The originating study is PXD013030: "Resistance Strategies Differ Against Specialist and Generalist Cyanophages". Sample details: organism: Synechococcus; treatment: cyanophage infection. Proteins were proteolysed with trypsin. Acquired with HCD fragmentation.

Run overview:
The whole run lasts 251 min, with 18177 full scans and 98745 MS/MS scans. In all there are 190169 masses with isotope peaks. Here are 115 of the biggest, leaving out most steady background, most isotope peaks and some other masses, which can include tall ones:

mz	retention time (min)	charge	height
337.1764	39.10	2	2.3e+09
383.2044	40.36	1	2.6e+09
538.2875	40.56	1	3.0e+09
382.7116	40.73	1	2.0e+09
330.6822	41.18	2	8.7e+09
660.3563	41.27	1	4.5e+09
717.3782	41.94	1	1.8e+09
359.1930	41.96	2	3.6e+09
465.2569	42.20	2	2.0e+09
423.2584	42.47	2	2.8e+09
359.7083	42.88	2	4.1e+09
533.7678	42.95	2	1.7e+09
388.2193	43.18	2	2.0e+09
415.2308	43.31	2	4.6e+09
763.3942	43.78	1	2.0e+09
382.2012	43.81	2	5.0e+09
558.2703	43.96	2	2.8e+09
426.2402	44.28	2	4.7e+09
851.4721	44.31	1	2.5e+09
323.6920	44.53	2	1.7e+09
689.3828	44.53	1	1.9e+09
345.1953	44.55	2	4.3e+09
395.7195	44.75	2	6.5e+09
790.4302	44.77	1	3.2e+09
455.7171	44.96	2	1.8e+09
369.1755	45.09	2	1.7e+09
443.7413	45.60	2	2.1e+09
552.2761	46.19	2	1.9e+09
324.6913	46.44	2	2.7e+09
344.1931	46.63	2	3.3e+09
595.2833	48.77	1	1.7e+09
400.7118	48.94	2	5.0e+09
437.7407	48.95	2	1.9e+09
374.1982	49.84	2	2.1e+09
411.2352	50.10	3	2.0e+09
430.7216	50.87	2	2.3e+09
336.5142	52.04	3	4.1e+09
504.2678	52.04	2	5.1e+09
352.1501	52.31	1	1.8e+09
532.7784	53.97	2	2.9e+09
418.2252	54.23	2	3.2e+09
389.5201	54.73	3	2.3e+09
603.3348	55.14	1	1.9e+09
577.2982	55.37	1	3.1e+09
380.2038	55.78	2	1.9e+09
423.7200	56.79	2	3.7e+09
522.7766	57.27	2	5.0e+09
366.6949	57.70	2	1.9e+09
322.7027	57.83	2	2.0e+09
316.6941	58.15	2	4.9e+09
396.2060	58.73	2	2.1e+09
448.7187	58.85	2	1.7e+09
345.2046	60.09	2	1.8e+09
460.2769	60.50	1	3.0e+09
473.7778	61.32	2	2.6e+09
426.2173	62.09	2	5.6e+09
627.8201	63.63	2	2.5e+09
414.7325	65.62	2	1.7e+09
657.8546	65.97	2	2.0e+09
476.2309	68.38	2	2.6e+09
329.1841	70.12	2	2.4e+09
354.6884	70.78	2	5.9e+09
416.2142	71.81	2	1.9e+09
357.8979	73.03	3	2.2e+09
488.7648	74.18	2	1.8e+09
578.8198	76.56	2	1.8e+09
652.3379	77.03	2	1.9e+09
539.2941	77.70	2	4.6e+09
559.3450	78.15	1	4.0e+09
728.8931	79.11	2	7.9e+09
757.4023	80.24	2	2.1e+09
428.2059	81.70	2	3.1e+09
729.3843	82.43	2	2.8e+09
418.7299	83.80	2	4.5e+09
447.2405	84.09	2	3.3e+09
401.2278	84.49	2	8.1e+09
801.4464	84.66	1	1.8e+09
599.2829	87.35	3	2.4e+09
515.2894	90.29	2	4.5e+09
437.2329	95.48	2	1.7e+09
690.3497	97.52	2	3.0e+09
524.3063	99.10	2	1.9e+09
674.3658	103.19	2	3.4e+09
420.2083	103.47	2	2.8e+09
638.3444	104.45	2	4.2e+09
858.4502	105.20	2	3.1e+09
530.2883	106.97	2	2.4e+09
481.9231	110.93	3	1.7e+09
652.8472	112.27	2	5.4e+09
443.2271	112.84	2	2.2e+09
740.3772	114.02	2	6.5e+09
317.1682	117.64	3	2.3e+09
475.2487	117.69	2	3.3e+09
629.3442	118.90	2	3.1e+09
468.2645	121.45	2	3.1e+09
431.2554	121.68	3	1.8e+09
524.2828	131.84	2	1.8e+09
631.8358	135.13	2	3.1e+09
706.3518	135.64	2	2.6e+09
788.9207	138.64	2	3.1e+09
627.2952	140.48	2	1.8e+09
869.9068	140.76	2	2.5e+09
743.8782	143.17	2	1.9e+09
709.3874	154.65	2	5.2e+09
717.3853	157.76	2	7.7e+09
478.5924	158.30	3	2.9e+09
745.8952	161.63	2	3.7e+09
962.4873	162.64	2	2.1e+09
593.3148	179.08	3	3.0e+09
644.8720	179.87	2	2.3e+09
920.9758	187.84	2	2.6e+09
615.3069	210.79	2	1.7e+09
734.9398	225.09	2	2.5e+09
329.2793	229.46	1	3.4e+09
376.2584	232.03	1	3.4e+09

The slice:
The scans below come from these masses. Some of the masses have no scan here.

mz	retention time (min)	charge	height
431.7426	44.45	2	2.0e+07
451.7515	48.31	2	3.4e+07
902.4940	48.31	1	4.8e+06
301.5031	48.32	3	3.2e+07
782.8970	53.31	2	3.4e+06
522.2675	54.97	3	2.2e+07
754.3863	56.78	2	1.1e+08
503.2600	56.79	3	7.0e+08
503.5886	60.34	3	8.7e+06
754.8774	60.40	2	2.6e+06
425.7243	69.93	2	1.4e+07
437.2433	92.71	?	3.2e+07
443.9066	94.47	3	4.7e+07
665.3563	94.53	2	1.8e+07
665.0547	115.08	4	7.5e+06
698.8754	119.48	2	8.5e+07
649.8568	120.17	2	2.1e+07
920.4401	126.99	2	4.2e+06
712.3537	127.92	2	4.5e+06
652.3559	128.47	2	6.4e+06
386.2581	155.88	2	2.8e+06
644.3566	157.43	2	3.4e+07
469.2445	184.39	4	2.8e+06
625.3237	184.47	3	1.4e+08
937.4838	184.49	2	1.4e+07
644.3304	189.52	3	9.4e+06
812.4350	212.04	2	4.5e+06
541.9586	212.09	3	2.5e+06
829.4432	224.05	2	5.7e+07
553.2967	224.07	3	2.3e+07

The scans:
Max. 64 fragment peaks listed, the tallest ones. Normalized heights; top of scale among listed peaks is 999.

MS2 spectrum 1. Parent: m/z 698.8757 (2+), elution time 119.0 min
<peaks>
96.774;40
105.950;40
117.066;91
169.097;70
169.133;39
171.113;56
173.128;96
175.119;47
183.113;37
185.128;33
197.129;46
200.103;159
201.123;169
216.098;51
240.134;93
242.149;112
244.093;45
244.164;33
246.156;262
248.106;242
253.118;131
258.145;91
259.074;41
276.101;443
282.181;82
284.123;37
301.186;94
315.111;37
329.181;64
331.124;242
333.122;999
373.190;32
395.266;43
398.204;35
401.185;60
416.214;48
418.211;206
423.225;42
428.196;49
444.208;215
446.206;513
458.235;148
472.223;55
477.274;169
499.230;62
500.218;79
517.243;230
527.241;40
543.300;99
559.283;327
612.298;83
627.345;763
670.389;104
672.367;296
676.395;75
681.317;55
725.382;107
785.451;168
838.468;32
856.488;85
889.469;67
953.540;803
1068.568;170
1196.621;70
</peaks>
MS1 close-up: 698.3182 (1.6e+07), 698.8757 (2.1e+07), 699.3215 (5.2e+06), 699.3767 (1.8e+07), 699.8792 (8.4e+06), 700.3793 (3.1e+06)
Peak annotations: a2 at 173.128, y1 at 175.119, b2-H2O at 183.113, b2 at 201.123, internal-SGA at 216.098, b3-H2O at 240.134, internal-GAD at 244.093, y2 at 246.156, b3 at 258.145, internal-PAL at 282.181, internal-ADP at 284.123, a4 at 301.186, b4 at 329.181, internal-SGAD at 331.124, internal-PALI at 395.266, a5 at 416.214, b5 at 444.208, y4 at 458.235, y9 2+ at 477.274, y5 at 559.283, b7 at 612.298, y6 at 672.367, b8 at 725.382, y7 at 785.451, b9 at 838.468, y8 at 856.488, y9 at 953.540, y10 at 1068.568, y12 at 1196.621
Candidates, best first:
1. ISGADPALITPDAR, probability 0.99

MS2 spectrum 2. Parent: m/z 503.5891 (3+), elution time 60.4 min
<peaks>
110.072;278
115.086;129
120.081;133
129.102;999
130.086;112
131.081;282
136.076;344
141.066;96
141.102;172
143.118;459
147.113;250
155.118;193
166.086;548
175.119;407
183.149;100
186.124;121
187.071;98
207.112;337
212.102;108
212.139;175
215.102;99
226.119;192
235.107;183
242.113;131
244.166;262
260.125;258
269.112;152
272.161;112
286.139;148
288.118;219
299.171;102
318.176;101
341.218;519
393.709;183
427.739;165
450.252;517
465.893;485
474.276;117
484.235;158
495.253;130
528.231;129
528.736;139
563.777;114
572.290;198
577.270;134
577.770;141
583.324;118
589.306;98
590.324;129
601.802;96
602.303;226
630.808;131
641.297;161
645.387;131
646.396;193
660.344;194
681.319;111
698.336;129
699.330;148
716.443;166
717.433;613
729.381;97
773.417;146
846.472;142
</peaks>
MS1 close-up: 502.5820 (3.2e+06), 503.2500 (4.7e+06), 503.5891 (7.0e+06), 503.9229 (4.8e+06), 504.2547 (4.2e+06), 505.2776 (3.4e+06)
Peak annotations: immonium H at 110.072, y1-H2O at 129.102, y1-NH3 at 130.086, immonium Y at 136.076, y1 at 147.113, a2 at 183.149, y2 at 244.166, y3 at 341.218, y12 3+ at 465.893, y10-NH3 2+ at 577.270, y10-NH3 2+ iso1 at 577.770, y11-NH3 2+ at 641.297, y12 2+ at 698.336
Candidates, best first:
1. LPQQQYSGHQ[Deamidated]PPK, probability 0.15
2. LPQQQ[Deamidated]YSGHQPPK, probability 0.15
3. LPQQ[Deamidated]QYSGHQPPK, probability 0.15
4. LPQ[Deamidated]QQYSGHQPPK, probability 0.05

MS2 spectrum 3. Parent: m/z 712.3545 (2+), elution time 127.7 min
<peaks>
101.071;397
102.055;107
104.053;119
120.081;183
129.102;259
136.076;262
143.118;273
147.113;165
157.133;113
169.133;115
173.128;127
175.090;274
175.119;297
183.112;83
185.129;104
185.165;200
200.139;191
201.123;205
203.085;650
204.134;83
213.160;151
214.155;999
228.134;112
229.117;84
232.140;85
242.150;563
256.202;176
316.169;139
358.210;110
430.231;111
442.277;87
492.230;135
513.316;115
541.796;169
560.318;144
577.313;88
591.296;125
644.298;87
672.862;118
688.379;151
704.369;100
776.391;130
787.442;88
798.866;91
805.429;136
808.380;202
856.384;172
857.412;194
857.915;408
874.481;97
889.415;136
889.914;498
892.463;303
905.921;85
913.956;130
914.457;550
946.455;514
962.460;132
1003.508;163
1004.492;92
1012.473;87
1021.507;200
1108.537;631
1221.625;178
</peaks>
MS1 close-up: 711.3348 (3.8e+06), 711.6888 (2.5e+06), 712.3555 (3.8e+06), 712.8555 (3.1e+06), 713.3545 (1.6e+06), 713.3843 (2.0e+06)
Peak annotations: immonium E at 102.055, immonium M at 104.053, y1-H2O at 129.102, y1 at 147.113, a2 at 175.090, b2 at 203.085, b3 at 316.169, y4 at 492.230, y5 at 591.296, y7 at 805.429, y8 at 892.463, b9-H2O at 914.457, y9 at 1021.507, y10 at 1108.537, y11 at 1221.625
Candidates, best first:
1. MAISESTLVDTEK, probability 0.99

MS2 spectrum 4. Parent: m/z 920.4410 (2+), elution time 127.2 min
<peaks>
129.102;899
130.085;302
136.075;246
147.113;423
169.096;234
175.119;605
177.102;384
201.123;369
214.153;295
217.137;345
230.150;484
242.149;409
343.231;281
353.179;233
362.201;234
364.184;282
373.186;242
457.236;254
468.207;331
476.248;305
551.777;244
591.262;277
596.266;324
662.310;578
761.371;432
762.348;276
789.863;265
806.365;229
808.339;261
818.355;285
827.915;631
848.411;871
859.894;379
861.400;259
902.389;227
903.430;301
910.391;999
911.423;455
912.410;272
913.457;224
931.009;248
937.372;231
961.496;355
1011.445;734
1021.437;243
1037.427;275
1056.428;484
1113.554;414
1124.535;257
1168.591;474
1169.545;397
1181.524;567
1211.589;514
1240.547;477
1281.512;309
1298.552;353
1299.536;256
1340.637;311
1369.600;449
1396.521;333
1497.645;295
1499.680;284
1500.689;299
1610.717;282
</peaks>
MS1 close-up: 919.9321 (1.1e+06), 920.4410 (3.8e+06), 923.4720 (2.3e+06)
Peak annotations: y1-H2O at 129.102, y1-NH3 at 130.085, immonium Y at 136.075, y1 at 147.113, b2 at 230.150, b3 at 343.231, y15-NH3 2+ at 861.400, precursor-H2O 2+ at 911.423, y9 at 1056.428, y11 at 1240.547, y12 at 1369.600, y13 at 1497.645, y14 at 1610.717
Candidates, best first:
1. TKLQEAINAEDYDAMK, probability 0.90
Looks chimeric with: MIQQESYLSVADNSGAK (2+, m/z 920.94): y4 at 362.201, y5 at 476.248, y7 at 662.310, y9 at 848.411, y10 at 961.496, y12 at 1211.589, y13 at 1340.637

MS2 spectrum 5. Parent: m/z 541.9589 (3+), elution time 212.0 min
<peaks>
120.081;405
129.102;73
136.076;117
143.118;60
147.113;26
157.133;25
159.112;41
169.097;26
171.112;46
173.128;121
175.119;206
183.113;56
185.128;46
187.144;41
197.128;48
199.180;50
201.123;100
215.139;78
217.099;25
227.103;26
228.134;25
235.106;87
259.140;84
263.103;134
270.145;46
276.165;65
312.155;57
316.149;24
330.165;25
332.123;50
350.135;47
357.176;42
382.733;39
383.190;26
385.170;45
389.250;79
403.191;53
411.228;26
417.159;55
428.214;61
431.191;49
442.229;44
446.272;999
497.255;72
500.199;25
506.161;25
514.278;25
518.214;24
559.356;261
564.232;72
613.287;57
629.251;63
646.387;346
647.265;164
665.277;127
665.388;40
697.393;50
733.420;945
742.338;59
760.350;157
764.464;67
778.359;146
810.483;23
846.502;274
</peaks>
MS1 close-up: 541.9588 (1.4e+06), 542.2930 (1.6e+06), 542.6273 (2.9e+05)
Peak annotations: immonium F at 120.081, internal-IG-CO at 143.118, internal-IG at 171.112, internal-IS-CO at 173.128, y1 at 175.119, internal-IS-H2O at 183.113, internal-TI-CO at 187.144, internal-TI-H2O at 197.128, internal-IS at 201.123, internal-TI at 215.139, a2 at 235.106, y2-NH3 at 259.140, b2 at 263.103, y2 at 276.165, internal-DTI-H2O at 312.155, internal-VDT at 316.149, internal-DTI at 330.165, b3-H2O at 332.123, b3 at 350.135, y3 at 389.250, internal-DSVD at 417.159, b4-H2O at 431.191, y4 at 446.272, y5 at 559.356, b5 at 564.232, y6 at 646.387, b6-H2O at 647.265, b6 at 665.277, y7 at 733.420, b7-H2O at 760.350, b7 at 778.359, y8 at 846.502
Candidates, best first:
1. FDSVDTIISSIGITR, probability 0.99

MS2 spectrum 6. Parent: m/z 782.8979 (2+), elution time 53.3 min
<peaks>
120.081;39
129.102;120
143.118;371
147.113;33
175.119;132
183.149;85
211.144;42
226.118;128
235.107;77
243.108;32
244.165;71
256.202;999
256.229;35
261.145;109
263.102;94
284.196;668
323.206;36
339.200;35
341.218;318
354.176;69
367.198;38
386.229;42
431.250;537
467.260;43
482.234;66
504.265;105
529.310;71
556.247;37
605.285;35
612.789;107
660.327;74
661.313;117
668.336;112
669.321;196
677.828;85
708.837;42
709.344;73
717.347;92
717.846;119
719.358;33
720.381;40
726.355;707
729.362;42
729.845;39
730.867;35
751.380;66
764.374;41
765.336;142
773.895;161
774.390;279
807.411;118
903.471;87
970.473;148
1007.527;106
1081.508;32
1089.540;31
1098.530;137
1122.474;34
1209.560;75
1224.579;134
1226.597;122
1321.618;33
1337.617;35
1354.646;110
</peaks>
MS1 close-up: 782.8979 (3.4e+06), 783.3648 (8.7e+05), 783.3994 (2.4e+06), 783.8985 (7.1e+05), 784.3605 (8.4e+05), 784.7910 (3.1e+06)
Peak annotations: y1-H2O at 129.102, y1 at 147.113, a2 at 183.149, b2 at 211.144, internal-PQ at 226.118, y2 at 244.165, y3-H2O at 323.206, b3 at 339.200, y3 at 341.218, internal-PQQ at 354.176, b4 at 467.260, internal-PQQQ at 482.234, y10-NH3 2+ at 605.285, b10 2+ at 612.789, b11 2+ at 661.313, y11-NH3 2+ at 669.321, y11 2+ at 677.828, y12-H2O 2+ at 717.347, y12-NH3 2+ at 717.846, y6 at 720.381, y12 2+ at 726.355, precursor-H2O 2+ at 773.895, precursor-NH3 2+ at 774.390, y7 at 807.411, y8 at 970.473, y9-NH3 at 1081.508, y9 at 1098.530, y10-NH3 at 1209.560, b10 at 1224.579, y10 at 1226.597, b11 at 1321.618, y11-NH3 at 1337.617, y11 at 1354.646
Candidates, best first:
1. LPQQQYSGH[Carbamidomethyl]QPPK, probability 0.70

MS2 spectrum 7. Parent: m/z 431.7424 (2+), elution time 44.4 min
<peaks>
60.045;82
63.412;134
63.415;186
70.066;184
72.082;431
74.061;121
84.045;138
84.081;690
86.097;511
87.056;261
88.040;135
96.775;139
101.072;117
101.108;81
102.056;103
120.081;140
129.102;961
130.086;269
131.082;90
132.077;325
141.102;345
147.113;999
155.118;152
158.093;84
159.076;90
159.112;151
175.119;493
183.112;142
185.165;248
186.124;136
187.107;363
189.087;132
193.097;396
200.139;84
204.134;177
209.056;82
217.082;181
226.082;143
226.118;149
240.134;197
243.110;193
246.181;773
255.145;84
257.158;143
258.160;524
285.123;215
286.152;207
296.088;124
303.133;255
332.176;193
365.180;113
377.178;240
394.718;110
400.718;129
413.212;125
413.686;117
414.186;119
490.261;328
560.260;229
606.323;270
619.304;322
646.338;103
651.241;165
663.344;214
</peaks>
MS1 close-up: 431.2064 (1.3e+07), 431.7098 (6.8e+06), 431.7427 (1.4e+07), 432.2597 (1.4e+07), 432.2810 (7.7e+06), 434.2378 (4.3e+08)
Peak annotations: -
Candidates, best first: unidentified

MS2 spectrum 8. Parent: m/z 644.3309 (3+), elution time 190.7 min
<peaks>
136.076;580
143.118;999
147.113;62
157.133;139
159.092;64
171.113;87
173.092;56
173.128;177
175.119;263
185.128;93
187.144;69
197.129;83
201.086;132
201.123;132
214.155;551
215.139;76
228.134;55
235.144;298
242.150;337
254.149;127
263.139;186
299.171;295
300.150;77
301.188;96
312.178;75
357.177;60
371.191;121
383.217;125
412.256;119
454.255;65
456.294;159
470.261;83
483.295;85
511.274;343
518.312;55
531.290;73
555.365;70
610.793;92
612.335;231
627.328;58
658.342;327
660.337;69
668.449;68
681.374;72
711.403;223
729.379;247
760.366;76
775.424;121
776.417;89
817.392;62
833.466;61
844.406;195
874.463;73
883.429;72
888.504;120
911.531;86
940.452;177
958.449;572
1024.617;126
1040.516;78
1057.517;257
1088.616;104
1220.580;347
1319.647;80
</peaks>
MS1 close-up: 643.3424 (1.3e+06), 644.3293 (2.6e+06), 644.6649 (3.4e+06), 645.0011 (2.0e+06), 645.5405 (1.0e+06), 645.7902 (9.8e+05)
Peak annotations: immonium Y at 136.076, a1 at 143.118, internal-LA-CO at 157.133, b1 at 171.113, internal-AE-CO at 173.092, y1 at 175.119, internal-LA at 185.128, internal-AE at 201.086, a2 at 214.155, internal-VY-CO at 235.144, b2 at 242.150, internal-VY at 263.139, b3 at 299.171, y2 at 312.178, internal-GLAE at 371.191, y3 at 383.217, b4 at 412.256, y4 at 454.255, b5 at 483.295, y5 at 511.274, y11 2+ at 610.793, b6 at 612.335, y6 at 658.342, b7 at 711.403, y7 at 729.379, y14 2+ at 760.366, y8 at 844.406, b8 at 874.463, y9 at 958.449, y10 at 1057.517, y11 at 1220.580, y12 at 1319.647
Candidates, best first:
1. [Carbamidomethyl]-LAGLAEVYVNDAFGAAHR, probability 0.90

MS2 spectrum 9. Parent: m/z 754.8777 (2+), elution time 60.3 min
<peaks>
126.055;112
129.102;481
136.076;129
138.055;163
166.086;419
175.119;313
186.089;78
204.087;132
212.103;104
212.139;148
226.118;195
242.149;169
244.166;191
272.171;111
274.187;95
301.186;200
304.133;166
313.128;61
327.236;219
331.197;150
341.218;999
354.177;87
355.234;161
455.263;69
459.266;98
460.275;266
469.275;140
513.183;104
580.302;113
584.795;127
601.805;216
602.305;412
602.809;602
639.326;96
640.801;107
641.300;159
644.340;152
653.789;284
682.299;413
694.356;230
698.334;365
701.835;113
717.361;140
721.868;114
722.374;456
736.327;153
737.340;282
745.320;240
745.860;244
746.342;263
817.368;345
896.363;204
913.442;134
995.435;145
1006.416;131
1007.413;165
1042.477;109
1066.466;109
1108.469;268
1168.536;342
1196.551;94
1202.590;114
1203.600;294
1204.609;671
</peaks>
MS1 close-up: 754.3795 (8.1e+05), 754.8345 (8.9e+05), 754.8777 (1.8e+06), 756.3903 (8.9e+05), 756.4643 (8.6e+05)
Peak annotations: y1-H2O at 129.102, immonium Y at 136.076, y2 at 244.166, y3 at 341.218, internal-PQQ at 354.177, y4 at 469.275, y11-H2O 2+ at 640.801, y11-NH3 2+ at 641.300, y12 2+ at 698.334, y8 at 913.442, b10 at 1168.536
Candidates, best first:
1. LPQQQ[Deamidated]YSGHQPPK, probability 0.85
2. LPQQ[Deamidated]QYSGHQPPK, probability 0.10

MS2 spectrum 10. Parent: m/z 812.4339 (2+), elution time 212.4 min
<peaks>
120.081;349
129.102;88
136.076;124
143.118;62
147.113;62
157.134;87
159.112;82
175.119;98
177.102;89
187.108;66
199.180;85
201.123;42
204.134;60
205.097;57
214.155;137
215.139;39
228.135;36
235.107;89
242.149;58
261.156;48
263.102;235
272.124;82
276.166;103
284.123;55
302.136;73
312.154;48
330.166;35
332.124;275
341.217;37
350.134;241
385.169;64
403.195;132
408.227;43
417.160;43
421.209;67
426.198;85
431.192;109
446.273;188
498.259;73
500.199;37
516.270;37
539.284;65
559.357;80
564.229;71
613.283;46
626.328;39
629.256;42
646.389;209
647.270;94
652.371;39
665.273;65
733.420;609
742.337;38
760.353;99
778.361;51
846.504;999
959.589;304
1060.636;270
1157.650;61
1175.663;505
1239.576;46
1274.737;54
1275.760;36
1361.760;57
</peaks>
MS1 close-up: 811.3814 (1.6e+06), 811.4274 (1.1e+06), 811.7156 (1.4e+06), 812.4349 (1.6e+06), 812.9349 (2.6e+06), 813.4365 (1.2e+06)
The same neutral mass as scan 5, at another charge and at about the same time. The peaks in common include that scan's b7, y1, y2, y4, y5, y6, y7 and y8.
Peak annotations: immonium F at 120.081, internal-SV-CO at 159.112, y1 at 175.119, internal-SV at 187.108, internal-IS at 201.123, internal-TI at 215.139, a2 at 235.107, b2 at 263.102, y2 at 276.166, internal-DSV-H2O at 284.123, internal-DSV at 302.136, internal-DTI-H2O at 312.154, internal-DTI at 330.166, b3-H2O at 332.124, b3 at 350.134, internal-DSVD at 417.160, b4-H2O at 431.192, y4 at 446.273, y5 at 559.357, b5 at 564.229, y6 at 646.389, b6-H2O at 647.270, b6 at 665.273, y7 at 733.420, b7-H2O at 760.353, b7 at 778.361, y8 at 846.504, y9 at 959.589, y10 at 1060.636, y11-H2O at 1157.650, y11 at 1175.663, y12 at 1274.737, y13 at 1361.760
Candidates, best first:
1. FDSVDTIISSIGITR, probability 0.99

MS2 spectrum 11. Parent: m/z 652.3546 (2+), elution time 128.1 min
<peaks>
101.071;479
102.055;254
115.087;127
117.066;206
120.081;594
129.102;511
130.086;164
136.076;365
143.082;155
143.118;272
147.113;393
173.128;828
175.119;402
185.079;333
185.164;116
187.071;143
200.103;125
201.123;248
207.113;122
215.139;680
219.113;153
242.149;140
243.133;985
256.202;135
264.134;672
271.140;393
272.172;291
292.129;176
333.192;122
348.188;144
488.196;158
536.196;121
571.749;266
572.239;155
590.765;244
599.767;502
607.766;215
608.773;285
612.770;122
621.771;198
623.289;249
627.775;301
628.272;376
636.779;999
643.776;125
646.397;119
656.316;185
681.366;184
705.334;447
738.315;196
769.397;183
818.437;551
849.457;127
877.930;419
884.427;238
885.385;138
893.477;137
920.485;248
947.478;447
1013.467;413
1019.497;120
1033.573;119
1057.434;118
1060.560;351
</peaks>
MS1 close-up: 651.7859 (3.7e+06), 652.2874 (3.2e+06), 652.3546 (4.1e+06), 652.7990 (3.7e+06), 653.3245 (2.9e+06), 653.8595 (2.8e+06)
Peak annotations: immonium Q at 101.071, a2 at 115.087, y1-H2O at 129.102, y1-NH3 at 130.086, b2 at 143.082, y1 at 147.113, b3 at 271.140, y3 at 348.188, y7 at 849.457, y8 at 920.485, y9 at 1033.573
Candidates, best first:
1. AAQLAQM[Oxidation]ILNSK, probability 0.90

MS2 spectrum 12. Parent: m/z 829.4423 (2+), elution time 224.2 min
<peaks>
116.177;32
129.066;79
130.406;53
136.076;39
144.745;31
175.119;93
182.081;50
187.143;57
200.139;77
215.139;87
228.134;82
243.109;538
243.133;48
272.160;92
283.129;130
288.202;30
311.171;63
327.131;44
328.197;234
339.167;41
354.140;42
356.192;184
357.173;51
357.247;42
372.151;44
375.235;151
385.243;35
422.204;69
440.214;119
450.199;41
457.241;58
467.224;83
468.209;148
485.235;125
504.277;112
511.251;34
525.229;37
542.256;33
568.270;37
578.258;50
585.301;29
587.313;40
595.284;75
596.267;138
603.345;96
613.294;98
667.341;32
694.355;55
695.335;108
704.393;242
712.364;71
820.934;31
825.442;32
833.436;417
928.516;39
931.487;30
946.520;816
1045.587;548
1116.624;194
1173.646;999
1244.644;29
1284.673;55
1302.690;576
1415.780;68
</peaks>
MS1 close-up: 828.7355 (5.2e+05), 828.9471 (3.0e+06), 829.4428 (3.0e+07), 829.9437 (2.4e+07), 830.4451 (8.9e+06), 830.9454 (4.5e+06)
Peak annotations: b2 at 129.066, y1 at 175.119, internal-NL-CO at 200.139, internal-LE-CO at 215.139, internal-NL at 228.134, b3 at 243.109, internal-LE at 243.133, y2 at 288.202, a4 at 328.197, b4-NH3 at 339.167, b4 at 356.192, y3 at 375.235, a5 at 457.241, b5-H2O at 467.224, b5-NH3 at 468.209, b5 at 485.235, y4 at 504.277, b6-NH3 at 525.229, b6 at 542.256, a7 at 585.301, b7-H2O at 595.284, b7-NH3 at 596.267, y5 at 603.345, b7 at 613.294, b8-H2O at 694.355, b8-NH3 at 695.335, y6 at 704.393, b8 at 712.364, precursor-NH3 2+ at 820.934, b9 at 825.442, y7 at 833.436, y8-H2O at 928.516, y8 at 946.520, y9 at 1045.587, y10 at 1116.624, y11 at 1173.646, y12-H2O at 1284.673, y12 at 1302.690, y13 at 1415.780
Candidates, best first:
1. GANLEGAVLETVESIR, probability 0.99

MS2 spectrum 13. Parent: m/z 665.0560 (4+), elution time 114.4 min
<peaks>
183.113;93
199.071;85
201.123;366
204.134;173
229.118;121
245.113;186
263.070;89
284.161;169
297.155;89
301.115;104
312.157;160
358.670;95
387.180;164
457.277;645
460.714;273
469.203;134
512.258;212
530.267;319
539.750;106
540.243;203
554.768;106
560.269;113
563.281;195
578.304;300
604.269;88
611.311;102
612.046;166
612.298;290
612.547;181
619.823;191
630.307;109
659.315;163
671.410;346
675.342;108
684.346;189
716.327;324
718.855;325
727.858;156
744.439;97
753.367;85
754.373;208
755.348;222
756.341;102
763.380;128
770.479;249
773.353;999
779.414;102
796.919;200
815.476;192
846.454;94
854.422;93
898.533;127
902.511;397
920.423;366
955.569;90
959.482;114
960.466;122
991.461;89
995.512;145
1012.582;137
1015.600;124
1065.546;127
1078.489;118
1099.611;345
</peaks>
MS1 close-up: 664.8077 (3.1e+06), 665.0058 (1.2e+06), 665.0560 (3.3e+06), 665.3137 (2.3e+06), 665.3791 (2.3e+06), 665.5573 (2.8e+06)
Peak annotations: -
Candidates, best first: no reliable match

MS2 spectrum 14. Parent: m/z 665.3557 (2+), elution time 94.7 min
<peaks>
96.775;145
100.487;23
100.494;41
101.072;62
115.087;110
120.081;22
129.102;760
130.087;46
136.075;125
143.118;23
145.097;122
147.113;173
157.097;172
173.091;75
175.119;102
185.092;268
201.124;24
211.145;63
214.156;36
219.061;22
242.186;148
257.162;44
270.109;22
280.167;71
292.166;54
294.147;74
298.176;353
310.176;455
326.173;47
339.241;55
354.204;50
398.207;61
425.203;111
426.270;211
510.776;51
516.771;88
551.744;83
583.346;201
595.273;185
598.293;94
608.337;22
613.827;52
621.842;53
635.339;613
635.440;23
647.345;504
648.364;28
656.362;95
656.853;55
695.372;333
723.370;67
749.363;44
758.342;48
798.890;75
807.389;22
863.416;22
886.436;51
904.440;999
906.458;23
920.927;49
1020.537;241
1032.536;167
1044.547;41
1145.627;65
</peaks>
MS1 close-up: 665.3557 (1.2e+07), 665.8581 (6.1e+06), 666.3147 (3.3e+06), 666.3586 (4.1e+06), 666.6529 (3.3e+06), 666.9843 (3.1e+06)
Peak annotations: y1-H2O at 129.102, y1-NH3 at 130.087, immonium Y at 136.075, y1 at 147.113, a2 at 157.097, b2 at 185.092, internal-PI at 211.145, internal-IK at 242.186, internal-PGD at 270.109, b3-H2O at 280.167, y2-H2O at 292.166, b3 at 298.176, y2 at 310.176, internal-DPI at 326.173, internal-PIK at 339.241, y3 at 425.203, b4 at 426.270, b10 2+ at 510.776, y9 2+ at 516.771, internal-PGDPID at 595.273, internal-PIKPGD at 608.337, y11 2+ at 621.842, y5 at 635.339, b7 at 695.372, y7 at 807.389, y8-H2O at 886.436, y8 at 904.440, b10 at 1020.537, y9 at 1032.536, y10 at 1145.627
Candidates, best first:
1. SPIKPGDPIDYK, probability 0.99

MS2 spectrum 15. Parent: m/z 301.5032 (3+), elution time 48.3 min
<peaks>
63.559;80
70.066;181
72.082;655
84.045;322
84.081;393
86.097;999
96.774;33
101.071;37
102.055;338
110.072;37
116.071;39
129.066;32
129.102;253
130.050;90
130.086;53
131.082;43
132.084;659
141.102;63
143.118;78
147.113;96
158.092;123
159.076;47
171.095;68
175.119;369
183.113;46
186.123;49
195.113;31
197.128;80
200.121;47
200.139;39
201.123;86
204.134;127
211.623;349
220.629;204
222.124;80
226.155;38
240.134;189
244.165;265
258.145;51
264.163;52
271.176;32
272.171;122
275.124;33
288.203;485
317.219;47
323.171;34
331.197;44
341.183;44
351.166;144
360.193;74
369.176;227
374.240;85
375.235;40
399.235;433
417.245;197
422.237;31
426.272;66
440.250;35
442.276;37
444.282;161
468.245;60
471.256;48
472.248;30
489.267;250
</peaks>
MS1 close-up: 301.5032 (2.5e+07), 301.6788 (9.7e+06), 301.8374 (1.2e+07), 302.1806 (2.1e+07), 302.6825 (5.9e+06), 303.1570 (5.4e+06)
Peak annotations: immonium V at 72.082, immonium E-H2O at 84.045, immonium K-NH3 at 84.081, immonium L/I at 86.097, a1 at 102.055, y1-NH3 at 158.092, y1 at 175.119, y3-H2O 2+ at 200.121, b2-H2O at 240.134, b2 at 258.145, y2-NH3 at 271.176, y2 at 288.203, b3-H2O at 369.176, y3-H2O at 399.235, y3 at 417.245, b4-H2O at 468.245
Candidates, best first:
1. EKEVELR, probability 0.95

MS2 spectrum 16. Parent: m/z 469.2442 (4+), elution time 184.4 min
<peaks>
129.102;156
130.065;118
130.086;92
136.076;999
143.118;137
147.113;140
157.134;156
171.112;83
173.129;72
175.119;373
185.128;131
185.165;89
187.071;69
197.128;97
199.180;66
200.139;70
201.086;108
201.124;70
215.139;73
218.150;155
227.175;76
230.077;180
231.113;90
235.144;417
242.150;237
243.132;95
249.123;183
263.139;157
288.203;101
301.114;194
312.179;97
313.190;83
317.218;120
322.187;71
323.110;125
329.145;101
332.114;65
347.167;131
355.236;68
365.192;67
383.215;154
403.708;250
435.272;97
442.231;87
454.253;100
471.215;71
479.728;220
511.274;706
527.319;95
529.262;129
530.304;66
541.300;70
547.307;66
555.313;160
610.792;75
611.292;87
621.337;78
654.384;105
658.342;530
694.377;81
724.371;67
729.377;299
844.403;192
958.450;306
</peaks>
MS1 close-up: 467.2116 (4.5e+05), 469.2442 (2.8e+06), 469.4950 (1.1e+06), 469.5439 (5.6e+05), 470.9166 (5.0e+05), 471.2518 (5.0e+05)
Against scan 8, this peptide measures about 57.02 Da lighter. Recurring here: scan 8's y3, y4, y5, y6, y7, y8, y9 and y11 2+. Shifted by that mass: that scan's b2 to 185.128, b3 to 242.150, b4 to 355.236, b6 to 555.313, b7 to 654.384.
Peak annotations: immonium Y at 136.076, internal-GL-CO at 143.118, a2 at 157.134, internal-GL at 171.112, y1 at 175.119, b2 at 185.128, internal-DA at 187.071, internal-AE at 201.086, internal-ND at 230.077, internal-VY-CO at 235.144, b3 at 242.150, internal-VY at 263.139, internal-NDA at 301.114, y2 at 312.179, internal-AGLA at 313.190, internal-VND at 329.145, b4 at 355.236, y7 2+ at 365.192, y3 at 383.215, y4 at 454.253, y9-NH3 2+ at 471.215, y9 2+ at 479.728, y5 at 511.274, a6 at 527.319, y10 2+ at 529.262, b6 at 555.313, y11 2+ at 610.792, y11 2+ iso1 at 611.292, b7 at 654.384, y6 at 658.342, y7 at 729.377, y8 at 844.403, y9 at 958.450
Candidates, best first:
1. LAGLAEVYVNDAFGAAHR, probability 0.99

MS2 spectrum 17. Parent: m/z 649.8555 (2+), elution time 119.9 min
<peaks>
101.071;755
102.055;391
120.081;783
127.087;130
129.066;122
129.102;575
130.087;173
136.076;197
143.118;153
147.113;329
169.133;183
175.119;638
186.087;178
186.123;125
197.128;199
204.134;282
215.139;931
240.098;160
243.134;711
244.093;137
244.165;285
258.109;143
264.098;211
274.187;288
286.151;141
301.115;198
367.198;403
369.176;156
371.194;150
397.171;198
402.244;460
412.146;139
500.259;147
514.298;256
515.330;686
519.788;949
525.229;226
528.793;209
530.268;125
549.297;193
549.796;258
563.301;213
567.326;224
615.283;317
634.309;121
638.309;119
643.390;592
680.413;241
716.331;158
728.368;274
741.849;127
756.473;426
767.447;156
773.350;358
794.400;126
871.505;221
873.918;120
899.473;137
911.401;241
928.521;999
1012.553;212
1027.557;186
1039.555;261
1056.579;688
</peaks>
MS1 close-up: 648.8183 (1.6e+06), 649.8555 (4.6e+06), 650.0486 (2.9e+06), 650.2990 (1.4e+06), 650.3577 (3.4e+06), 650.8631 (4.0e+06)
Peak annotations: immonium Q at 101.071, immonium E at 102.055, y1 at 175.119, internal-QG at 186.087, a2 at 215.139, internal-EQ-H2O at 240.098, b2 at 243.134, internal-EQ at 258.109, y2 at 274.187, internal-QGD at 301.115, b3 at 371.194, y3 at 402.244, y4 at 515.330, y9-H2O 2+ at 519.788, b5-H2O at 525.229, y9 2+ at 528.793, b6-H2O at 638.309, y5 at 643.390, y6 at 756.473, y7 at 871.505, y8 at 928.521, y9-NH3 at 1039.555, y9 at 1056.579
Candidates, best first:
1. LEQGDLQLQVR, probability 0.99

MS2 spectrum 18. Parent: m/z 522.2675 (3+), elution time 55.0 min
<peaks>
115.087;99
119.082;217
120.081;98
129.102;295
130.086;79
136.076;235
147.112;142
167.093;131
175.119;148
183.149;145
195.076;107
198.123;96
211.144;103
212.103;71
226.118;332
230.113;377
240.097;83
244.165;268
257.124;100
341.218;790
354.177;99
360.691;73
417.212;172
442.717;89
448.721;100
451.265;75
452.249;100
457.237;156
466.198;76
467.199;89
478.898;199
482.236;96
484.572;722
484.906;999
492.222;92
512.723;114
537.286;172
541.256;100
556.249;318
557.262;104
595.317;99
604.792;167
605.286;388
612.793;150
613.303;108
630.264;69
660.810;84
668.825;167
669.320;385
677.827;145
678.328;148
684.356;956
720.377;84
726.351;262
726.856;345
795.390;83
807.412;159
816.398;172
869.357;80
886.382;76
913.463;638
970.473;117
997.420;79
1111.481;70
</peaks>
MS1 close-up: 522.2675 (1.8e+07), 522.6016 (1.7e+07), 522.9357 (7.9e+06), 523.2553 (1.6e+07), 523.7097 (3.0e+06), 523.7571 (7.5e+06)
Compared with scan 9, the neutral mass is about 56.04 Da heavier. Shared peaks include scan 9's y2 and y3. Moved by the same mass, divided by the ion's charge: scan 9's y12 2+ to 726.351.
Peak annotations: y1-H2O at 129.102, y1-NH3 at 130.086, immonium Y at 136.076, y1 at 147.112, a2 at 183.149, b2 at 211.144, y2 at 244.165, y3 at 341.218, internal-PQQ at 354.177, y6 2+ at 360.691, y4-H2O at 451.265, y4-NH3 at 452.249, internal-SGH[Carbamidomethyl]Q at 467.199, internal-PQQQ at 482.236, y12 3+ at 484.572, y12 3+ iso1 at 484.906, y9-NH3 2+ at 541.256, b5 at 595.317, y10-H2O 2+ at 604.792, y10-NH3 2+ at 605.286, b10 2+ at 612.793, y11-H2O 2+ at 668.825, y11-NH3 2+ at 669.320, y11 2+ at 677.827, y11 2+ iso1 at 678.328, y6 at 720.377, y12 2+ at 726.351, y12 2+ iso1 at 726.856, y7 at 807.412, y8 at 970.473
Candidates, best first:
1. LPQQQYSGH[Carbamidomethyl]QPPK, probability 0.75

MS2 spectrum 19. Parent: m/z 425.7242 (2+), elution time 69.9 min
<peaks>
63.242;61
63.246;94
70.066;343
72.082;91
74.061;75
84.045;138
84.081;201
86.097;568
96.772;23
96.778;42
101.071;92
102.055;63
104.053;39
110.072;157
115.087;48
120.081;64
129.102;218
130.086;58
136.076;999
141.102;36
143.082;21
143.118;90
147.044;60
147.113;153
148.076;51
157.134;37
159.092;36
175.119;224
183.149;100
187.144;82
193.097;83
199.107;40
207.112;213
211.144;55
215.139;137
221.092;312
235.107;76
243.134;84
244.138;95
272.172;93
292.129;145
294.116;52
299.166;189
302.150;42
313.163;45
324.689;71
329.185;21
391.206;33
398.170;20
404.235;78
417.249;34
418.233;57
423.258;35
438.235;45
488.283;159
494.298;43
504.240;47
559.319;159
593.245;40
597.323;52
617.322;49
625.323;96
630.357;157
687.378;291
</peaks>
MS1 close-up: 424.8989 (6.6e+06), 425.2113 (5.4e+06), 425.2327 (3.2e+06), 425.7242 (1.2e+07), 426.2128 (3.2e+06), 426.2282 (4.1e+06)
Peak annotations: immonium E-H2O at 84.045, immonium L/I at 86.097, immonium E at 102.055, internal-AA-CO at 115.087, immonium Y at 136.076, internal-AA at 143.082, y1 at 175.119, a2 at 193.097, internal-LE-CO at 215.139, b2 at 221.092, internal-LE at 243.134, b3 at 292.129, y3 at 417.249, y4 at 488.283, y5 at 559.319, y6 at 630.357, y7 at 687.378
Candidates, best first:
1. YGAAALER, probability 0.99

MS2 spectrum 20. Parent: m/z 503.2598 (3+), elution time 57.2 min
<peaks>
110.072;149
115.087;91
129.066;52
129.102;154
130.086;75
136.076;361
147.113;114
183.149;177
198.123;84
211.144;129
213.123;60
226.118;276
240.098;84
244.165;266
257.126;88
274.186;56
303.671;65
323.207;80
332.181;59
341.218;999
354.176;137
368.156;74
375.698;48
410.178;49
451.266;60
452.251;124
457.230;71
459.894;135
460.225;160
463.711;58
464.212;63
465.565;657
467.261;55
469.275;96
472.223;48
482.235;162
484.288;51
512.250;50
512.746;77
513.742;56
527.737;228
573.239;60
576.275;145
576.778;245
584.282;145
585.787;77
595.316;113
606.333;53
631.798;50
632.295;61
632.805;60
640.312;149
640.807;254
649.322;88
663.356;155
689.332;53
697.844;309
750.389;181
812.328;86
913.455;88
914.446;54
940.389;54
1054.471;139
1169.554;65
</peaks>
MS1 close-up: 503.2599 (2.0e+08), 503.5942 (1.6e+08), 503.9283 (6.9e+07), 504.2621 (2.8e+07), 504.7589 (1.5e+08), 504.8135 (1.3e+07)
Compared with scan 9, the neutral mass is about 0.98 Da lighter. The peaks in common include scan 9's y2, y3, y4 and y8. Shifted by that mass, divided by the ion's charge: scan 9's y12 2+ to 697.844.
Peak annotations: immonium H at 110.072, y1-H2O at 129.102, y1-NH3 at 130.086, immonium Y at 136.076, y1 at 147.113, a2 at 183.149, internal-PQ-CO at 198.123, b2 at 211.144, internal-PQ at 226.118, y2 at 244.165, internal-QQ at 257.126, y5 2+ at 303.671, y3-H2O at 323.207, y6 2+ at 332.181, y3 at 341.218, internal-PQQ at 354.176, y7 2+ at 375.698, internal-SGHQ at 410.178, y4-H2O at 451.266, y4-NH3 at 452.251, y8 2+ at 457.230, y12 3+ at 465.565, b4 at 467.261, y4 at 469.275, internal-PQQQ at 482.235, y9-H2O 2+ at 512.250, y9-NH3 2+ at 512.746, y10-NH3 2+ at 576.778, b10 2+ at 584.282, b5 at 595.316, y5 at 606.333, b11 2+ at 632.805, y11-H2O 2+ at 640.312, y11-NH3 2+ at 640.807, y11 2+ at 649.322, y6 at 663.356, y12-NH3 2+ at 689.332, y12 2+ at 697.844, y7 at 750.389, y8 at 913.455
Candidates, best first:
1. LPQQQYSGHQPPK, probability 0.99

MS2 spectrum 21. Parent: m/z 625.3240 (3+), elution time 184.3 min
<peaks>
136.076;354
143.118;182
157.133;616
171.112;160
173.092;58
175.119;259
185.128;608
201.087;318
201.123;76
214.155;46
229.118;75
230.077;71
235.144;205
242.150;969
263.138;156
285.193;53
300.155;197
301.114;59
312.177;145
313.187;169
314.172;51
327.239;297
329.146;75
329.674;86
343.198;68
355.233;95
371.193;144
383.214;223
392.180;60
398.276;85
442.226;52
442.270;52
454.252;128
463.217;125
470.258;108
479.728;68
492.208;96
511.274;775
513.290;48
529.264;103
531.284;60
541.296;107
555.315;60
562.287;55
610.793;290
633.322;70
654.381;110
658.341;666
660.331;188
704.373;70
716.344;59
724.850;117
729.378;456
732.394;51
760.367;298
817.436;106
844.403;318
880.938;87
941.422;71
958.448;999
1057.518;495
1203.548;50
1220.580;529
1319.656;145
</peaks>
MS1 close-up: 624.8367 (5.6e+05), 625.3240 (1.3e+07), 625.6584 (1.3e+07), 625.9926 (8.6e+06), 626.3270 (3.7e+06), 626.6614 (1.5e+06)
The same neutral mass as scan 16, in a different charge state and at about the same time. Recurring here: that scan's y5, y6, y7, y8, y9, y9 2+, y10 2+ and y11 2+.
Peak annotations: immonium Y at 136.076, internal-GL-CO at 143.118, a2 at 157.133, internal-GL at 171.112, internal-AE-CO at 173.092, y1 at 175.119, b2 at 185.128, internal-AE at 201.087, internal-EV-CO at 201.123, a3 at 214.155, internal-EV at 229.118, internal-ND at 230.077, internal-VY-CO at 235.144, b3 at 242.150, internal-VY at 263.138, internal-AEV at 300.155, internal-NDA at 301.114, y2 at 312.177, internal-AGLA at 313.187, internal-LAE at 314.172, a4 at 327.239, internal-VND at 329.146, y6 2+ at 329.674, b4 at 355.233, internal-GLAE at 371.193, y3 at 383.214, internal-EVY at 392.180, y4 at 454.252, internal-AEVY at 463.217, y9 2+ at 479.728, internal-YVND at 492.208, y5 at 511.274, y10 2+ at 529.264, b6 at 555.315, y11 2+ at 610.793, b7 at 654.381, y6 at 658.341, y12 2+ at 660.331, y13 2+ at 724.850, y7 at 729.378, y14 2+ at 760.367, y8 at 844.403, y17 2+ at 880.938, y9-NH3 at 941.422, y9 at 958.448, y10 at 1057.518, y11-NH3 at 1203.548, y11 at 1220.580, y12 at 1319.656
Candidates, best first:
1. LAGLAEVYVNDAFGAAHR, probability 0.99

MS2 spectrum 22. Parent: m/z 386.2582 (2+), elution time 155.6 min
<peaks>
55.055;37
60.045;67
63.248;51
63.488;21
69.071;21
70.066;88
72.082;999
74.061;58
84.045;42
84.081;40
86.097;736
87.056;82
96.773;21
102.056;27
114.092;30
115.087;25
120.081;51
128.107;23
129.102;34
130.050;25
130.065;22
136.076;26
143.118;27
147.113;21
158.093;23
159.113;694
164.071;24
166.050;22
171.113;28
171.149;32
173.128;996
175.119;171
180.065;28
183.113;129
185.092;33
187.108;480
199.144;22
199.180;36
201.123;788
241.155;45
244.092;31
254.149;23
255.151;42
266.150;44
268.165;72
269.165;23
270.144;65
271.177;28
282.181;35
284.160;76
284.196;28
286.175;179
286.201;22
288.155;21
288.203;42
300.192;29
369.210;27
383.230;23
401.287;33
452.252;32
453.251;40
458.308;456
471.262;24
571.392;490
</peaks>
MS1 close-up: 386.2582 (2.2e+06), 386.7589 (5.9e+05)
Peak annotations: a1 at 60.045, immonium L/I at 86.097, internal-IG-CO at 143.118, y1-NH3 at 158.093, internal-IG at 171.113, a2 at 173.128, y1 at 175.119, b2-H2O at 183.113, b2 at 201.123, y2-NH3 at 271.177, internal-LIG at 284.196, y5 2+ at 286.201, y2 at 288.203, y3 at 401.287, y4 at 458.308, y5 at 571.392
Candidates, best first:
1. SLIGLLR, probability 0.75

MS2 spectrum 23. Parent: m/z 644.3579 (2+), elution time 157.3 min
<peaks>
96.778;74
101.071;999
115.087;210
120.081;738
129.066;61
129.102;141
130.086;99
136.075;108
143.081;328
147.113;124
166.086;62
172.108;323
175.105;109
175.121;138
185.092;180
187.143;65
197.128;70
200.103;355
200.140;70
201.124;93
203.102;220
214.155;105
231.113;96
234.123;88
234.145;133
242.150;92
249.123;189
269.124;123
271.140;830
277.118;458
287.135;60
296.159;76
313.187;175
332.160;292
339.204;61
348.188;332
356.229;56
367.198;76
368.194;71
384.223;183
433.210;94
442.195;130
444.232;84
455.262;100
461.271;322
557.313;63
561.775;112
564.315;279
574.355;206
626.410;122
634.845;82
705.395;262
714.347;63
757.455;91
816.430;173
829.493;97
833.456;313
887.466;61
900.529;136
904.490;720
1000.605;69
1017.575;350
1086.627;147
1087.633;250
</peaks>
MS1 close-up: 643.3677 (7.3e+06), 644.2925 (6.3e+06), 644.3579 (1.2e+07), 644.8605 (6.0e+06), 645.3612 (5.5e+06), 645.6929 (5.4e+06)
Against scan 11, the neutral mass is about 15.99 Da lighter. Recurring here: scan 11's b2, b3, y1 and y3. Shifted by that mass: scan 11's y7 to 833.456, y8 to 904.490, y9 to 1017.575.
Peak annotations: immonium Q at 101.071, a2 at 115.087, y1-H2O at 129.102, y1-NH3 at 130.086, b2 at 143.081, y1 at 147.113, internal-AQ-CO at 172.108, internal-AQ at 200.103, internal-QL-CO at 214.155, y2 at 234.145, internal-QL at 242.150, b3 at 271.140, internal-AQL at 313.187, y3 at 348.188, a4 at 356.229, b4-NH3 at 367.198, b4 at 384.223, y8-NH3 2+ at 444.232, b5 at 455.262, y4 at 461.271, y10-H2O 2+ at 564.315, y5 at 574.355, y6 at 705.395, y7-NH3 at 816.430, y7 at 833.456, y8-NH3 at 887.466, y8 at 904.490, y9 at 1017.575
Candidates, best first:
1. AAQLAQMILNSK, probability 0.99

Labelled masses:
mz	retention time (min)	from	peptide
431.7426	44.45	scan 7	unknown
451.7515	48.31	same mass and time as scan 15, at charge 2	EKEVELR
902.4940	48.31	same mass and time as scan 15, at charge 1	EKEVELR
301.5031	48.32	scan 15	EKEVELR
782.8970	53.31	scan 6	LPQQQYSGH[Carbamidomethyl]QPPK (uncertain)
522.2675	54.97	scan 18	LPQQQYSGH[Carbamidomethyl]QPPK (uncertain)
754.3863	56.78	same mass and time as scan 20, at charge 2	LPQQQYSGHQPPK
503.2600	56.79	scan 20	LPQQQYSGHQPPK
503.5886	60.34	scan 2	LPQQQYSGHQ[Deamidated]PPK (only a guess)
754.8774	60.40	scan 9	LPQQQ[Deamidated]YSGHQPPK (site uncertain)
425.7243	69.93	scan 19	YGAAALER
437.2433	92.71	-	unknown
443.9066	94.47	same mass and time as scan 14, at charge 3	SPIKPGDPIDYK
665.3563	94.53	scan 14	SPIKPGDPIDYK
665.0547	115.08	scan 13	unknown
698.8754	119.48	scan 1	ISGADPALITPDAR
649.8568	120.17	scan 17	LEQGDLQLQVR
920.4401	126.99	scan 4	TKLQEAINAEDYDAMK
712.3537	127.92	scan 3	MAISESTLVDTEK
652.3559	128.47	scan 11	AAQLAQM[Oxidation]ILNSK
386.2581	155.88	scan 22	SLIGLLR (uncertain)
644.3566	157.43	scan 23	AAQLAQMILNSK
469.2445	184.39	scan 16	LAGLAEVYVNDAFGAAHR
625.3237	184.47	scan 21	LAGLAEVYVNDAFGAAHR
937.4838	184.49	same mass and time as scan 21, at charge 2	LAGLAEVYVNDAFGAAHR
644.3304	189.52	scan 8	[Carbamidomethyl]-LAGLAEVYVNDAFGAAHR
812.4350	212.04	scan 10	FDSVDTIISSIGITR
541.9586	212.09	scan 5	FDSVDTIISSIGITR
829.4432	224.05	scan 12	GANLEGAVLETVESIR
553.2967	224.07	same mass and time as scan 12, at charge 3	GANLEGAVLETVESIR